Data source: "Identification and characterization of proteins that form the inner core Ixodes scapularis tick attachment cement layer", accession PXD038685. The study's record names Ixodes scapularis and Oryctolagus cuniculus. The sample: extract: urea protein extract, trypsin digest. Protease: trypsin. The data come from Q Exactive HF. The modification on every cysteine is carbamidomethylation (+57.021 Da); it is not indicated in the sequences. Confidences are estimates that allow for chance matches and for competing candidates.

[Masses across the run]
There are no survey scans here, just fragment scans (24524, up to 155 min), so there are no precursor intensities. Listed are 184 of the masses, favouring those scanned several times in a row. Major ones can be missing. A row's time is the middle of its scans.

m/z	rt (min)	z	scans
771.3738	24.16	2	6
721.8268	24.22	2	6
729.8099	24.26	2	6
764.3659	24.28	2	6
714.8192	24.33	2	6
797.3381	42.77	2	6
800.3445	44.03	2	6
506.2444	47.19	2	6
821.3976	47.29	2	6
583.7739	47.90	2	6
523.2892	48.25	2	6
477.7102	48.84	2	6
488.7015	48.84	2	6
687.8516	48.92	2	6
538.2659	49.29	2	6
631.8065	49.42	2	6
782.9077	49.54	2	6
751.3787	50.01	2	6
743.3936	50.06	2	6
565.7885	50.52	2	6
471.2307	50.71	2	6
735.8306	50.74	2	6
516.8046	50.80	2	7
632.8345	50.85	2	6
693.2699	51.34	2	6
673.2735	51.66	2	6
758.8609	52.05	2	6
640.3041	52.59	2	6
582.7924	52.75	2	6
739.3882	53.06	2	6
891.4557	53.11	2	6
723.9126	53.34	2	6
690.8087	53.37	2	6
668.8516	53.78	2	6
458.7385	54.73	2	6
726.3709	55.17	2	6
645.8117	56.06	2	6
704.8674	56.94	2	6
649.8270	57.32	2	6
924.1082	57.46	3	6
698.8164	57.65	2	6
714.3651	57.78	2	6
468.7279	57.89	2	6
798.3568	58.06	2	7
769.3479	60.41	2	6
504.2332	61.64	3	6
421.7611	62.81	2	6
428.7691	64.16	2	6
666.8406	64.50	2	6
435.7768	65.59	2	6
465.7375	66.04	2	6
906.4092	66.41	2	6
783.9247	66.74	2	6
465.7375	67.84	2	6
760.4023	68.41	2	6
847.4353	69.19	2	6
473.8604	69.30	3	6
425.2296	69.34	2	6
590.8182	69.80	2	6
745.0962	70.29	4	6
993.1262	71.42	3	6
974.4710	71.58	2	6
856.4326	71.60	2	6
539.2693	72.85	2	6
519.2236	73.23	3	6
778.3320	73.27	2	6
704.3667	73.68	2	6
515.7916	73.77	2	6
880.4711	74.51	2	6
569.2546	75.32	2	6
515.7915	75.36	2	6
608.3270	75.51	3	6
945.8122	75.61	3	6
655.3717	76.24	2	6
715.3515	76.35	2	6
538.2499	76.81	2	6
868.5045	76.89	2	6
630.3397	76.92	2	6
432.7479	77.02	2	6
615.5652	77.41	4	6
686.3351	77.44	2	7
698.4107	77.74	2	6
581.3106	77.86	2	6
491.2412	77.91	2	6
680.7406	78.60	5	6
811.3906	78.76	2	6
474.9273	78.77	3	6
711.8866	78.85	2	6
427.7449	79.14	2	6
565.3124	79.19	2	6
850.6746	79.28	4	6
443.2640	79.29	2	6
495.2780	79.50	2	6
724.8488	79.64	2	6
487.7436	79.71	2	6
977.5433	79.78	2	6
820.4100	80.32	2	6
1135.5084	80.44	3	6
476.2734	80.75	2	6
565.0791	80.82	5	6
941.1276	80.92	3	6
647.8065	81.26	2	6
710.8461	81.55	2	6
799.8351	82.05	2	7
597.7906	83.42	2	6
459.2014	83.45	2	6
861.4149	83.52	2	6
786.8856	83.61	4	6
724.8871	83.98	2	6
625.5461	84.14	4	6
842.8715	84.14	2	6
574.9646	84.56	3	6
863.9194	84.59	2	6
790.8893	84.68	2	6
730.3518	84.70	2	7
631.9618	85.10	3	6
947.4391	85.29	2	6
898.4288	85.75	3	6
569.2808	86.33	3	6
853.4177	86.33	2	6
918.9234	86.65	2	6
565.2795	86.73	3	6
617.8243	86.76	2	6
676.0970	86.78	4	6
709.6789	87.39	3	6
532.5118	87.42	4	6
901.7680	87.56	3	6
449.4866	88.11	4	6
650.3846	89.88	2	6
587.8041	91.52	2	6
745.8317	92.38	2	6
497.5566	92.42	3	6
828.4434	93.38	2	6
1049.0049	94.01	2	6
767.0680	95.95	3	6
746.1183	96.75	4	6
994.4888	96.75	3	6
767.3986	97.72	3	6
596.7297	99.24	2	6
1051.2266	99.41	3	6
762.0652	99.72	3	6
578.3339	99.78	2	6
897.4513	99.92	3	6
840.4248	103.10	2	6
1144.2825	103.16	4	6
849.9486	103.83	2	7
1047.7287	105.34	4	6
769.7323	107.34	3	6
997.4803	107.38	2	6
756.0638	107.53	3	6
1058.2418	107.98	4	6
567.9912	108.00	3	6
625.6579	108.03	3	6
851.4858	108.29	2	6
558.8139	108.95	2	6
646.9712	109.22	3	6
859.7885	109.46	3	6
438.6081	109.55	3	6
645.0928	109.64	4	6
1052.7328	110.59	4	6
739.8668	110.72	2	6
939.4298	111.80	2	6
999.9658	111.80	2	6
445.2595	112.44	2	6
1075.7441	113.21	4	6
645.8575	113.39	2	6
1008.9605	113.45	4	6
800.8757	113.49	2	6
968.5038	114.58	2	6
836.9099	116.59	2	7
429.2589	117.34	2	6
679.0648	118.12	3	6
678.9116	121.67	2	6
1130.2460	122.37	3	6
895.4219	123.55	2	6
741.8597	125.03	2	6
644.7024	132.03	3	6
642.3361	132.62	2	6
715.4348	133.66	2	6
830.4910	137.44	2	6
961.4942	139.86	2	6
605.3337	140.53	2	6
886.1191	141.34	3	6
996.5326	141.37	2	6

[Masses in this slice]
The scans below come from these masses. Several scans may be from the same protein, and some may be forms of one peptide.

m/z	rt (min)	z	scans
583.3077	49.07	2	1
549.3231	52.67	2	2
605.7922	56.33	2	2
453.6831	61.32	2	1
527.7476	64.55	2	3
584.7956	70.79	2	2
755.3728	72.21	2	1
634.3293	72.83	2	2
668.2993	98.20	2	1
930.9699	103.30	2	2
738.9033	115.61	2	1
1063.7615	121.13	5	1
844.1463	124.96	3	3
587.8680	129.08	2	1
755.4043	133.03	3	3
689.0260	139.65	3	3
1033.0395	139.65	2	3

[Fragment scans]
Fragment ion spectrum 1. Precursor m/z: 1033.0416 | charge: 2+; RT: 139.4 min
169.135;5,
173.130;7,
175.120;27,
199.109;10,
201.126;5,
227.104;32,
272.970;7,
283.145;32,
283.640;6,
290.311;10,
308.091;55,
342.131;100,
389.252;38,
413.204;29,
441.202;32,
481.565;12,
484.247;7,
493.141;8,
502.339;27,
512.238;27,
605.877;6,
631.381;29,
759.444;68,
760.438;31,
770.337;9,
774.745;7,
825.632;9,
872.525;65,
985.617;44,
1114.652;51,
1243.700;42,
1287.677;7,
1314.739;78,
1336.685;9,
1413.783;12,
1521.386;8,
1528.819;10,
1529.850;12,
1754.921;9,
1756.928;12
Plausible peptides:
  FYPEDVAEELIQEITLR - 0.90
Explained peaks: 175.120: y1 | 389.252: y3 | 502.339: y4 | 631.381: y5 | 759.444: y6 | 872.525: y7 | 985.617: y8 | 1114.652: y9 | 1243.700: y10 | 1314.739: y11 | 1413.783: y12 | 1528.819: y13 | 1754.921: y15 | 283.145: a2 | 199.109: internal-PE-CO | 227.104: internal-PE | 342.131: internal-PED | 441.202: internal-PEDV | 512.238: internal-PEDVA

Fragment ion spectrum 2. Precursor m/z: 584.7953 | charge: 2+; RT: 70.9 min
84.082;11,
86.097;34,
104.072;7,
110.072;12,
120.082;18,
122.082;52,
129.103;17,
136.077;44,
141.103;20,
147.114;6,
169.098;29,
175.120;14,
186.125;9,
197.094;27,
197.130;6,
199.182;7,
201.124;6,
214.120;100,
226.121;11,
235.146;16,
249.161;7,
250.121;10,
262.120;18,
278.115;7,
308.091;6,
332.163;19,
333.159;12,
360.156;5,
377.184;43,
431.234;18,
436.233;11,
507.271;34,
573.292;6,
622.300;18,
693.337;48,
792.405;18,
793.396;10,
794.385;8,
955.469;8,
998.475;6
Plausible peptides:
  VNYVADAGGFR - 0.99
Explained peaks: 175.120: y1 | 436.233: y4 | 507.271: y5 | 622.300: y6 | 693.337: y7 | 792.405: y8 | 955.469: y9 | 214.120: b2 | 377.184: b3 | 197.094: b2-NH3 | 360.156: b3-NH3 | 186.125: a2 | 250.121: internal-NY-CO | 262.120: internal-GGF | 278.115: internal-NY | 333.159: internal-AGGF | 120.082: imm F | 136.077: imm Y

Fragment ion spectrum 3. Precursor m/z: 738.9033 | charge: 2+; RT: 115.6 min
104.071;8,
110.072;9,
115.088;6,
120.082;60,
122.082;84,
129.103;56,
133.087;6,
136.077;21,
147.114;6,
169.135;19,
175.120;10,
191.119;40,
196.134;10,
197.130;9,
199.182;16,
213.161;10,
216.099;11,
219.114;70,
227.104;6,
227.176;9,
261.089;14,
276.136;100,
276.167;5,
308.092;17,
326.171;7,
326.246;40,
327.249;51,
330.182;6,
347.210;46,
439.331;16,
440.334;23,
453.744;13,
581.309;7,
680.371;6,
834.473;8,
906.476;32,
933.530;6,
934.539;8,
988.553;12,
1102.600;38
Plausible peptides:
  AFGVPVPEVTWFK - 0.99
Explained peaks: 147.114: y1 | 581.309: y4 | 906.476: y7 | 453.744: y7++ | 1102.600: y9 | 219.114: b2 | 276.136: b3 | 129.103: y1-H2O | 191.119: a2 | 169.135: internal-VP-CO | 197.130: internal-VP | 227.104: internal-PE | 326.171: internal-VPE | 120.082: imm F

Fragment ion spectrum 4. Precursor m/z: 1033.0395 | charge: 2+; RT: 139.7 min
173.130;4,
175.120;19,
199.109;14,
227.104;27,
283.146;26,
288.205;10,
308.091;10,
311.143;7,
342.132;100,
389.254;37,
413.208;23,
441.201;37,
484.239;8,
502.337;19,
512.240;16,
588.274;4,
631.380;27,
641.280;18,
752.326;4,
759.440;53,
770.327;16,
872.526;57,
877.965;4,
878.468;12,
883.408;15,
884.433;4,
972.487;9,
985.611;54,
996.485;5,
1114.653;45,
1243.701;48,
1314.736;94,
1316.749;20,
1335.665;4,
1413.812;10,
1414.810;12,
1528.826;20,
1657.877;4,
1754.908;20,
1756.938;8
The same precursor as scan 1 and at about the same time. Recurring here: that scan's y6, y7, y8, y9, y10, y11, y12 and y13.
Plausible peptides:
  FYPEDVAEELIQEITLR - 0.99
Explained peaks: 175.120: y1 | 288.205: y2 | 389.254: y3 | 502.337: y4 | 631.380: y5 | 759.440: y6 | 872.526: y7 | 985.611: y8 | 1114.653: y9 | 1243.701: y10 | 1314.736: y11 | 1413.812: y12 | 1528.826: y13 | 1657.877: y14 | 877.965: y15++ | 311.143: b2 | 283.146: a2 | 199.109: internal-PE-CO | 227.104: internal-PE | 342.132: internal-PED | 441.201: internal-PEDV | 512.240: internal-PEDVA | 641.280: internal-PEDVAE | 1414.810: y12 13C

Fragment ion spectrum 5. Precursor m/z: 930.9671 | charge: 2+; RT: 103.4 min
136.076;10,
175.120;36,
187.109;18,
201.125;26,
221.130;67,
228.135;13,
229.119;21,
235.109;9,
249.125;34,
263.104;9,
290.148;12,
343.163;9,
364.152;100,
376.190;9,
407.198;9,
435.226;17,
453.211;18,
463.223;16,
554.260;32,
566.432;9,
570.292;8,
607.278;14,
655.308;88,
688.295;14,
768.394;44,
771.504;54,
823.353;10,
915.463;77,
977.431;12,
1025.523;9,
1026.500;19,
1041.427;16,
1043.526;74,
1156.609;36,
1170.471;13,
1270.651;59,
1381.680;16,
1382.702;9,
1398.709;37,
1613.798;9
Plausible peptides:
  TFDVQNLQFITTYDR - 0.99
Explained peaks: 175.120: y1 | 290.148: y2 | 453.211: y3 | 554.260: y4 | 655.308: y5 | 768.394: y6 | 915.463: y7 | 1043.526: y8 | 1156.609: y9 | 1270.651: y10 | 1398.709: y11 | 249.125: b2 | 364.152: b3 | 463.223: b4 | 1026.500: y8-NH3 | 570.292: y9-NH3++ | 1381.680: y11-NH3 | 688.295: b6-NH3 | 221.130: a2 | 435.226: a4 | 228.135: internal-VQ | 235.109: internal-FD-CO | 263.104: internal-FD | 343.163: internal-DVQ | 136.076: imm Y
Probably co-isolated: DLFSGGLEAM[+15.9949]TDAEMEK, 2+, precursor 930.41. Ions: 229.119: b2 | 376.190: b3 | 407.198: y3 | 607.278: y5 | 823.353: y7 | 1041.427: y9 | 1170.471: y10

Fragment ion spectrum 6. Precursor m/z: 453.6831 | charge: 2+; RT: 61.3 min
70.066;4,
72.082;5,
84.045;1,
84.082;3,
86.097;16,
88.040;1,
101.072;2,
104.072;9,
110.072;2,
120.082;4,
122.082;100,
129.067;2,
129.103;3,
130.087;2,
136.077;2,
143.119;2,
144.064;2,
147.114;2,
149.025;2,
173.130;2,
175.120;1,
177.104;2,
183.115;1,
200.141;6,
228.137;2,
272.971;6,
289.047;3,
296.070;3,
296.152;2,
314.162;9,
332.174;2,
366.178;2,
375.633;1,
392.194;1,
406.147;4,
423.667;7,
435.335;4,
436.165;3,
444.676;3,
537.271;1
Plausible peptides: none found

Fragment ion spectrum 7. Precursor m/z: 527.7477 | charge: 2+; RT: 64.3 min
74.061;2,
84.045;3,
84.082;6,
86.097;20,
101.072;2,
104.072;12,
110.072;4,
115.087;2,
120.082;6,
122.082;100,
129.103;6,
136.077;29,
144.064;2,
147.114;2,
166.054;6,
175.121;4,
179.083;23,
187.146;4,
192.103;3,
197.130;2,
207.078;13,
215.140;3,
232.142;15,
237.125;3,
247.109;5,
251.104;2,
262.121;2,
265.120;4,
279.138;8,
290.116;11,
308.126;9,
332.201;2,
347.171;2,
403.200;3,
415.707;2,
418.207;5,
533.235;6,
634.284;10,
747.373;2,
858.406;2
Plausible peptides:
  SYGLTDADGR - 0.99
Explained peaks: 175.121: y1 | 232.142: y2 | 347.171: y3 | 418.207: y4 | 533.235: y5 | 634.284: y6 | 747.373: y7 | 251.104: b2 | 308.126: b3 | 290.116: b3-H2O | 403.200: b4-H2O | 74.061: imm T | 86.097: imm L/I | 136.077: imm Y

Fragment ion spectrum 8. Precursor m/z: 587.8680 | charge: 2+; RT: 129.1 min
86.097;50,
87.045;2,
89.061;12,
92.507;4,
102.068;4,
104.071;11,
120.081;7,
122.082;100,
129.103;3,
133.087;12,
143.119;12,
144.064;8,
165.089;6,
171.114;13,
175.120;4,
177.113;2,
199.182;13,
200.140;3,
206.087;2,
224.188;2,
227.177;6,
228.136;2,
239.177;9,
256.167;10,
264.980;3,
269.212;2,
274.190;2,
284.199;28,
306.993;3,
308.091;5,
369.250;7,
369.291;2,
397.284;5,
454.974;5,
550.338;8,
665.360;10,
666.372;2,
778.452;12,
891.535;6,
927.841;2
Plausible peptides:
  GLLLLDYLVR - 0.99
Explained peaks: 175.120: y1 | 274.190: y2 | 550.338: y4 | 665.360: y5 | 778.452: y6 | 891.535: y7 | 171.114: b2 | 284.199: b3 | 397.284: b4 | 143.119: a2 | 369.291: a4 | 86.097: imm L/I

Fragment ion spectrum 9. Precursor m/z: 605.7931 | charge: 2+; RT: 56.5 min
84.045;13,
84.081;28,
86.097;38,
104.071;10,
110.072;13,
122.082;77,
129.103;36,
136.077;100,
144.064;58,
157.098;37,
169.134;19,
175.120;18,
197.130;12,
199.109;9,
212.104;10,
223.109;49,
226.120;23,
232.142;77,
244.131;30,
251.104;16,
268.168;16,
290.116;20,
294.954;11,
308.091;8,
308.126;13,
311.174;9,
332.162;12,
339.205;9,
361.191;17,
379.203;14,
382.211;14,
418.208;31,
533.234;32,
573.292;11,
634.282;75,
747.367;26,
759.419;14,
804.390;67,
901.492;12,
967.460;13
Against scan 7, this peptide measures about 156.09 Da heavier. The peaks in common include scan 7's y1, y2, y4, y5, y6 and y7.
Plausible peptides:
  VGSYGLTDADGR - 0.99
Explained peaks: 175.120: y1 | 232.142: y2 | 418.208: y4 | 533.234: y5 | 634.282: y6 | 747.367: y7 | 804.390: y8 | 967.460: y9 | 157.098: b2 | 244.131: b3 | 226.120: b3-H2O | 129.103: a2 | 223.109: internal-SY-CO | 251.104: internal-SY | 290.116: internal-GSY-H2O | 308.126: internal-GSY | 86.097: imm L/I | 136.077: imm Y

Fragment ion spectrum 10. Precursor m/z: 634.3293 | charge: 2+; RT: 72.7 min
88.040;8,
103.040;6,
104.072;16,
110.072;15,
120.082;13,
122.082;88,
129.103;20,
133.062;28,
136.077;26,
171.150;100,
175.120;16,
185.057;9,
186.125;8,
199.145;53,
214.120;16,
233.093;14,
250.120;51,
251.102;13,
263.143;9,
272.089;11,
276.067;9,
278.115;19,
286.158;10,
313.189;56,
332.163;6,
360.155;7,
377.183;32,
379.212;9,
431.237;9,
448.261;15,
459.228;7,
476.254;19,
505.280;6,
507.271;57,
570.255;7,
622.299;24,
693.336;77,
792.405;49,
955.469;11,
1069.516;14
Plausible peptides:
  VVNYVADGAGFR - 0.90
Explained peaks: 175.120: y1 | 379.212: y3 | 507.271: y5 | 622.299: y6 | 693.336: y7 | 792.405: y8 | 955.469: y9 | 1069.516: y10 | 199.145: b2 | 313.189: b3 | 476.254: b4 | 459.228: b4-NH3 | 171.150: a2 | 448.261: a4 | 186.125: internal-VN-CO | 214.120: internal-VN | 250.120: internal-NY-CO | 263.143: internal-YV | 278.115: internal-NY | 377.183: internal-VNY | 88.040: imm D | 120.082: imm F | 136.077: imm Y

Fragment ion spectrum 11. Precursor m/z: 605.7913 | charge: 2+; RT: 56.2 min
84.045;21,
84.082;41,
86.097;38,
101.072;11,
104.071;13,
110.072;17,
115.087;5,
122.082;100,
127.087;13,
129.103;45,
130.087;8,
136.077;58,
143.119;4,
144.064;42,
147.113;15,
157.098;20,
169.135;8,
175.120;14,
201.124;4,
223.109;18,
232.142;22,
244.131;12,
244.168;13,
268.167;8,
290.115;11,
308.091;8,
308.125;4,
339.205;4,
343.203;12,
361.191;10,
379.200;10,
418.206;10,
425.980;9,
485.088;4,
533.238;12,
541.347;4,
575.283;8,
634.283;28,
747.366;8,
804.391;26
The same precursor as scan 9 and at about the same time. Shared peaks include scan 9's b3, y1, y2, y4, y5, y6, y7 and y8.
Plausible peptides:
  VGSYGLTDADGR - 0.99
Explained peaks: 175.120: y1 | 232.142: y2 | 418.206: y4 | 533.238: y5 | 634.283: y6 | 747.366: y7 | 804.391: y8 | 157.098: b2 | 244.131: b3 | 129.103: a2 | 290.115: internal-GSY-H2O | 308.125: internal-GSY | 86.097: imm L/I | 136.077: imm Y

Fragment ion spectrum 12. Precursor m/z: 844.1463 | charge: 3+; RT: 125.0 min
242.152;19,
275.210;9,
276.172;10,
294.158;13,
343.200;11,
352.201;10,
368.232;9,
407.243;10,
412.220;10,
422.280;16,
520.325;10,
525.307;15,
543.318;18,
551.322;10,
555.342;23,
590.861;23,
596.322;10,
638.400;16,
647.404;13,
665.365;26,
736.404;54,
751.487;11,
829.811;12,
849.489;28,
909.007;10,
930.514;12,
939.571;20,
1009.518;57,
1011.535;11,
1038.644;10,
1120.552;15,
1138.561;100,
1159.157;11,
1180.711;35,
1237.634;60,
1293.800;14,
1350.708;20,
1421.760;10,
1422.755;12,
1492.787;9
Plausible peptides: no peptide assigned

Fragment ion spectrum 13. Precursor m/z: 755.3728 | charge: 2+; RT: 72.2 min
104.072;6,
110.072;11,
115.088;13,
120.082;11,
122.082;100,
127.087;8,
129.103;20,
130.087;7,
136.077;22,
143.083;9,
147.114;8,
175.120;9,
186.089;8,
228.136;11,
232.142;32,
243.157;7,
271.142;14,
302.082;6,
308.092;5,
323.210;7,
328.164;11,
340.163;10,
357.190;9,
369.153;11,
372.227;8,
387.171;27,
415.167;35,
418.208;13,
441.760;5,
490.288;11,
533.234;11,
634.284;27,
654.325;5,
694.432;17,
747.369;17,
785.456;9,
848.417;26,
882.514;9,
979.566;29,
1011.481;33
Compared with scan 9, the neutral mass is about 299.16 Da heavier. The peaks in common include scan 9's y1, y2, y4, y5, y6 and y7.
Plausible peptides:
  GNKVGSYGLTDADGR - 0.80
Explained peaks: 175.120: y1 | 232.142: y2 | 418.208: y4 | 533.234: y5 | 634.284: y6 | 747.369: y7 | 372.227: internal-KVGS | 136.077: imm Y

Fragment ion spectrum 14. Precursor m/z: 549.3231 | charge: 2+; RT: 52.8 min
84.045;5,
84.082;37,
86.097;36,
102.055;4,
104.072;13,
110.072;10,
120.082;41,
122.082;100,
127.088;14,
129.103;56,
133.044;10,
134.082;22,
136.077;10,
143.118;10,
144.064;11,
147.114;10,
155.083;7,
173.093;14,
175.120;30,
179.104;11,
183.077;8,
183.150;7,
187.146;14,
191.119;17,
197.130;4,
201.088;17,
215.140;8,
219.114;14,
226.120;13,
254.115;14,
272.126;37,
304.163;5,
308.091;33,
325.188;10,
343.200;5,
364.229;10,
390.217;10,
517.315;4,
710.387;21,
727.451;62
Plausible peptides:
  EAAVPLKVDR - 0.99
Explained peaks: 175.120: y1 | 517.315: y4 | 727.451: y6 | 364.229: y6++ | 201.088: b2 | 272.126: b3 | 183.077: b2-H2O | 254.115: b3-H2O | 102.055: a1 | 173.093: a2 | 343.200: internal-KVD | 84.045: imm E-H2O | 84.082: imm K-NH3 | 86.097: imm L/I

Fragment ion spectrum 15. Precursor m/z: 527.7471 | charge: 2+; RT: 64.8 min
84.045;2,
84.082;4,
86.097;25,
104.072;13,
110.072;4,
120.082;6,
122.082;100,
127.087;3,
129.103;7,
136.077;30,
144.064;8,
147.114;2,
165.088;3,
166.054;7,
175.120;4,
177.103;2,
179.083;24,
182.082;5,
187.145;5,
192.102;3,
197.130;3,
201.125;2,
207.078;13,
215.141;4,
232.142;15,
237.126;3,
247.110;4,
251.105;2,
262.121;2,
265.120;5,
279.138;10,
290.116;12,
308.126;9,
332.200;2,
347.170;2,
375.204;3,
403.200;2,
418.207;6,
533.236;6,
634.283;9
The same precursor as scan 7. The peaks in common include that scan's b2, b3, y1, y2, y3, y4, y5 and y6.
Plausible peptides:
  SYGLTDADGR - 0.99
Explained peaks: 175.120: y1 | 232.142: y2 | 347.170: y3 | 418.207: y4 | 533.236: y5 | 634.283: y6 | 251.105: b2 | 308.126: b3 | 290.116: b3-H2O | 403.200: b4-H2O | 86.097: imm L/I | 136.077: imm Y

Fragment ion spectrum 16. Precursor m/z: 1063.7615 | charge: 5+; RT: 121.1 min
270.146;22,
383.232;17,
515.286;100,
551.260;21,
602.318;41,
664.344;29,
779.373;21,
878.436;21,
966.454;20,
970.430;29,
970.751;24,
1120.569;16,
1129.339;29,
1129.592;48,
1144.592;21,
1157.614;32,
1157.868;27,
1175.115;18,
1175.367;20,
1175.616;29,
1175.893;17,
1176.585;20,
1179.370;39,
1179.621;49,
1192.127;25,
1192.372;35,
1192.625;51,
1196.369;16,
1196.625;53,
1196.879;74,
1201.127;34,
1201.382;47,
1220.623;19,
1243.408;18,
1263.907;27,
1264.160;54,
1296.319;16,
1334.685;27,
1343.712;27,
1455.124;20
Plausible peptides: no confident match

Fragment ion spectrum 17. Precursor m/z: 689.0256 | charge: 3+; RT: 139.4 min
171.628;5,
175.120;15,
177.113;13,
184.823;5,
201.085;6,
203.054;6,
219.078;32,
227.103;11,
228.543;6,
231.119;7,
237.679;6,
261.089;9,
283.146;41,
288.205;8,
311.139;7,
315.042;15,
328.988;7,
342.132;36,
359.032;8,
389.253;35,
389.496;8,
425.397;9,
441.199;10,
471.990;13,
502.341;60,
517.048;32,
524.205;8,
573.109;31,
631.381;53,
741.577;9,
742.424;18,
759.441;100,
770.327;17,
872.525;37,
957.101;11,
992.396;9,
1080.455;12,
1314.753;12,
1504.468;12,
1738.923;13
The same neutral mass as scan 4, at another charge and at about the same time. The peaks in common include that scan's b2, y1, y2, y3, y4, y5, y6 and y7.
Plausible peptides:
  FYPEDVAEELIQEITLR - 0.99
Explained peaks: 175.120: y1 | 288.205: y2 | 389.253: y3 | 502.341: y4 | 631.381: y5 | 759.441: y6 | 872.525: y7 | 311.139: b2 | 1080.455: b9 | 283.146: a2 | 227.103: internal-PE | 342.132: internal-PED | 441.199: internal-PEDV

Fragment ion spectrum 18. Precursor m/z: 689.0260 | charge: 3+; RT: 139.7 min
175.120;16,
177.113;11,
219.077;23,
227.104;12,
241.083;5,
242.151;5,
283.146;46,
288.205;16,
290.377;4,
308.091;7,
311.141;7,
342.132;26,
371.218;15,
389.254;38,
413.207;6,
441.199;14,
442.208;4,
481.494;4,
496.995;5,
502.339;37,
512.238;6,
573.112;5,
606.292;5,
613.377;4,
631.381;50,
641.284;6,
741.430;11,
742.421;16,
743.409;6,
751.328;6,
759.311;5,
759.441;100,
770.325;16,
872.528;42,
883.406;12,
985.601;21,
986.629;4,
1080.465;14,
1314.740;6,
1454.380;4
The same precursor as scan 17 and at about the same time. Shared peaks include scan 17's b9, y1, y2, y3, y4, y5, y6 and y7.
Plausible peptides:
  FYPEDVAEELIQEITLR - 0.99
Explained peaks: 175.120: y1 | 288.205: y2 | 389.254: y3 | 502.339: y4 | 631.381: y5 | 759.441: y6 | 872.528: y7 | 985.601: y8 | 1314.740: y11 | 311.141: b2 | 751.328: b6 | 1080.465: b9 | 613.377: y5-H2O | 741.430: y6-H2O | 742.421: y6-NH3 | 371.218: y6-H2O++ | 283.146: a2 | 227.104: internal-PE | 242.151: internal-IQ | 342.132: internal-PED | 441.199: internal-PEDV | 512.238: internal-PEDVA | 641.284: internal-PEDVAE

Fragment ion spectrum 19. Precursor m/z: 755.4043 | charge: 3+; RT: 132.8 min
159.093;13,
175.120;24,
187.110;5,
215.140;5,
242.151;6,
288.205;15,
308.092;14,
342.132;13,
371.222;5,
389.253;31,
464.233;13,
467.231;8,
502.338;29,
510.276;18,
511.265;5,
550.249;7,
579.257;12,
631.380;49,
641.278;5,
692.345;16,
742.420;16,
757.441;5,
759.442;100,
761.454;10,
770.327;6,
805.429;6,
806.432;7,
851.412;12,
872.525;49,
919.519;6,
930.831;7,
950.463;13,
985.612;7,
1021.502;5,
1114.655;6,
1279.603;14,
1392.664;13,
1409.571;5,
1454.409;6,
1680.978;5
Relative to scan 1, the neutral mass is about 199.12 Da heavier. Recurring here: that scan's y1, y3, y4, y5, y6, y7, y8 and y9.
Plausible peptides:
  AKFYPEDVAEELIQEITLR - 0.99
Explained peaks: 175.120: y1 | 288.205: y2 | 389.253: y3 | 502.338: y4 | 631.380: y5 | 759.442: y6 | 872.525: y7 | 985.612: y8 | 1114.655: y9 | 510.276: b4 | 950.463: b8 | 1021.502: b9 | 1279.603: b11 | 1392.664: b12 | 742.420: y6-NH3 | 371.222: y6-H2O++ | 215.140: internal-IT | 242.151: internal-IQ | 342.132: internal-PED | 641.278: internal-PEDVAE

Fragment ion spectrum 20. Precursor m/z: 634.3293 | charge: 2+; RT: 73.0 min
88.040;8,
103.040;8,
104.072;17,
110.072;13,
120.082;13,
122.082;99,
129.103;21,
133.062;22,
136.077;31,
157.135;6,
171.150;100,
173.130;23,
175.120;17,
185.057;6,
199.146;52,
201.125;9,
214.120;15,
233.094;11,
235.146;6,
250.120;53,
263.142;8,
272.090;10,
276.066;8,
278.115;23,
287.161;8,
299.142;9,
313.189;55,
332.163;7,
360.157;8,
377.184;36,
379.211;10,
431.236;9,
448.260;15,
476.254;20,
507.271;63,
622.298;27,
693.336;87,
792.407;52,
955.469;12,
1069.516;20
Same precursor as scan 10 and at about the same time. Recurring here: that scan's y1, y3, y5, y6, y7, y8, y9 and y10.
Plausible peptides:
  VVNYVADGAGFR - 0.90
Explained peaks: 175.120: y1 | 379.211: y3 | 507.271: y5 | 622.298: y6 | 693.336: y7 | 792.407: y8 | 955.469: y9 | 1069.516: y10 | 199.146: b2 | 313.189: b3 | 476.254: b4 | 171.150: a2 | 448.260: a4 | 214.120: internal-VN | 235.146: internal-YV-CO | 250.120: internal-NY-CO | 263.142: internal-YV | 278.115: internal-NY | 377.184: internal-VNY | 88.040: imm D | 120.082: imm F | 136.077: imm Y

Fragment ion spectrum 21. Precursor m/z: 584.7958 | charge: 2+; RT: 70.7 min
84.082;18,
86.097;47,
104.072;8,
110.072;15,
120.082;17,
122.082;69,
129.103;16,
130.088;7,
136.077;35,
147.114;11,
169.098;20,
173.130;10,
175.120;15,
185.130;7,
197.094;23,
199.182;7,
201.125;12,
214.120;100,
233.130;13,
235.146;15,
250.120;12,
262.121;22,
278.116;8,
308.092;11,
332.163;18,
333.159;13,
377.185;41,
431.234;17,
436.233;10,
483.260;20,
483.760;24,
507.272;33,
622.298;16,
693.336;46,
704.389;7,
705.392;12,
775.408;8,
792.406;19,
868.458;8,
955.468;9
The same precursor as scan 2 and at about the same time. Shared peaks include that scan's b3, y1, y4, y5, y6, y7, y8 and y9.
Plausible peptides:
  VNYVADAGGFR - 0.99
Explained peaks: 175.120: y1 | 436.233: y4 | 507.272: y5 | 622.298: y6 | 693.336: y7 | 792.406: y8 | 955.468: y9 | 214.120: b2 | 377.185: b3 | 197.094: b2-NH3 | 250.120: internal-NY-CO | 262.121: internal-GGF | 278.116: internal-NY | 333.159: internal-AGGF | 120.082: imm F | 136.077: imm Y

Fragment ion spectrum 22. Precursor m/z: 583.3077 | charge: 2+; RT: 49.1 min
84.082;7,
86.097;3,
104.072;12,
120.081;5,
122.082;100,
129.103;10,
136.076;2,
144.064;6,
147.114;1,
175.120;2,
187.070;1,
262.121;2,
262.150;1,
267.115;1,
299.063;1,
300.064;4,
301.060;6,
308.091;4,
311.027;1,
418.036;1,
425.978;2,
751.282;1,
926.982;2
Plausible peptides: not identified

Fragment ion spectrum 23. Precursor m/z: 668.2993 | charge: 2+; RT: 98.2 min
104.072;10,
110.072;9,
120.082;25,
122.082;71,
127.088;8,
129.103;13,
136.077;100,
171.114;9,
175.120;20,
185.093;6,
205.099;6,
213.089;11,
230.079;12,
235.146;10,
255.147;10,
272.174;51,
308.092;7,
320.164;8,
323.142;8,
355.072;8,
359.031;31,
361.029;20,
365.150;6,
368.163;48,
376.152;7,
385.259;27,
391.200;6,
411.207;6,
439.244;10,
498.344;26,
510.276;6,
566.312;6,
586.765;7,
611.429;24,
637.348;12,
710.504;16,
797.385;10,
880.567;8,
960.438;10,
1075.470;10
Plausible peptides:
  YPDYCAFFPR - 0.99
Explained peaks: 175.120: y1 | 272.174: y2 | 566.312: y4 | 637.348: y5 | 797.385: y6 | 960.438: y7 | 1075.470: y8 | 586.765: y9++ | 376.152: b3 | 255.147: y2-NH3 | 120.082: imm F | 136.077: imm Y
Probably co-isolated: GGDYSM[+15.9949]VILLPR, 2+, precursor 668.86. Ions: 230.079: b3 | 385.259: y3 | 498.344: y4 | 611.429: y5

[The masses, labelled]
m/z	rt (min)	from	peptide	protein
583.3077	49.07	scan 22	not assigned	-
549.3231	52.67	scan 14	EAAVPLKVDR	dihydropyrimidinase (A0A4D5S1Q1)
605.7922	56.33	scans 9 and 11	VGSYGLTDADGR	Structural constituent of cuticle, putative (B7PWT8)
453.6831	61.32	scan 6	not assigned	-
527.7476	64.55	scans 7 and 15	SYGLTDADGR	Structural constituent of cuticle, putative (B7PWT8)
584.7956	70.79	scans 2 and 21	VNYVADAGGFR	Structural constituent of cuticle, putative (B7PWT8)
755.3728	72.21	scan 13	GNKVGSYGLTDADGR (uncertain)	Structural constituent of cuticle, putative (B7PWT8), if the peptide is right
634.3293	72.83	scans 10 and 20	VVNYVADGAGFR	-
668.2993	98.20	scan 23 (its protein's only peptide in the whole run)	YPDYCAFFPR	Low-density lipoprotein receptor, putative (B7QDC5) (rests on one peptide)
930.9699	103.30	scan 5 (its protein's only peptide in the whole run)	TFDVQNLQFITTYDR	Putative salivary secreted protein (A0A4D5S7Y7) (rests on one peptide)
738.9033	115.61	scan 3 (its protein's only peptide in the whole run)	AFGVPVPEVTWFK	Secreted protein, putative (B7QIE6) (rests on one peptide)
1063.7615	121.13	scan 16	not assigned	-
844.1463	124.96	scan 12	not assigned	-
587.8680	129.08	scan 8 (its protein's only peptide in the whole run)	GLLLLDYLVR	Epsin 4/enthoprotin, putative (B7PU95) (rests on one peptide)
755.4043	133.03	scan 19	AKFYPEDVAEELIQEITLR	Moesin/ezrin/radixin homolog 1 (B7Q5K4)
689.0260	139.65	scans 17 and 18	FYPEDVAEELIQEITLR	Moesin/ezrin/radixin homolog 1 (B7Q5K4)
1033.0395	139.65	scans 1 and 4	FYPEDVAEELIQEITLR	Moesin/ezrin/radixin homolog 1 (B7Q5K4)

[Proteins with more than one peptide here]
- Scans 1, 4, 17, 18 and 19: 2 peptides of Moesin/ezrin/radixin homolog 1 (IscW_ISCW021858, B7Q5K4). These scans cover residues 82-100 of its 536 residues.
- Scans 2, 7, 9, 11, 15 and 21: 3 peptides of Structural constituent of cuticle, putative (IscW_ISCW019771, B7PWT8). These scans cover residues 72-83 and 257-267 of its 514 residues. Scan 13 may belong here too.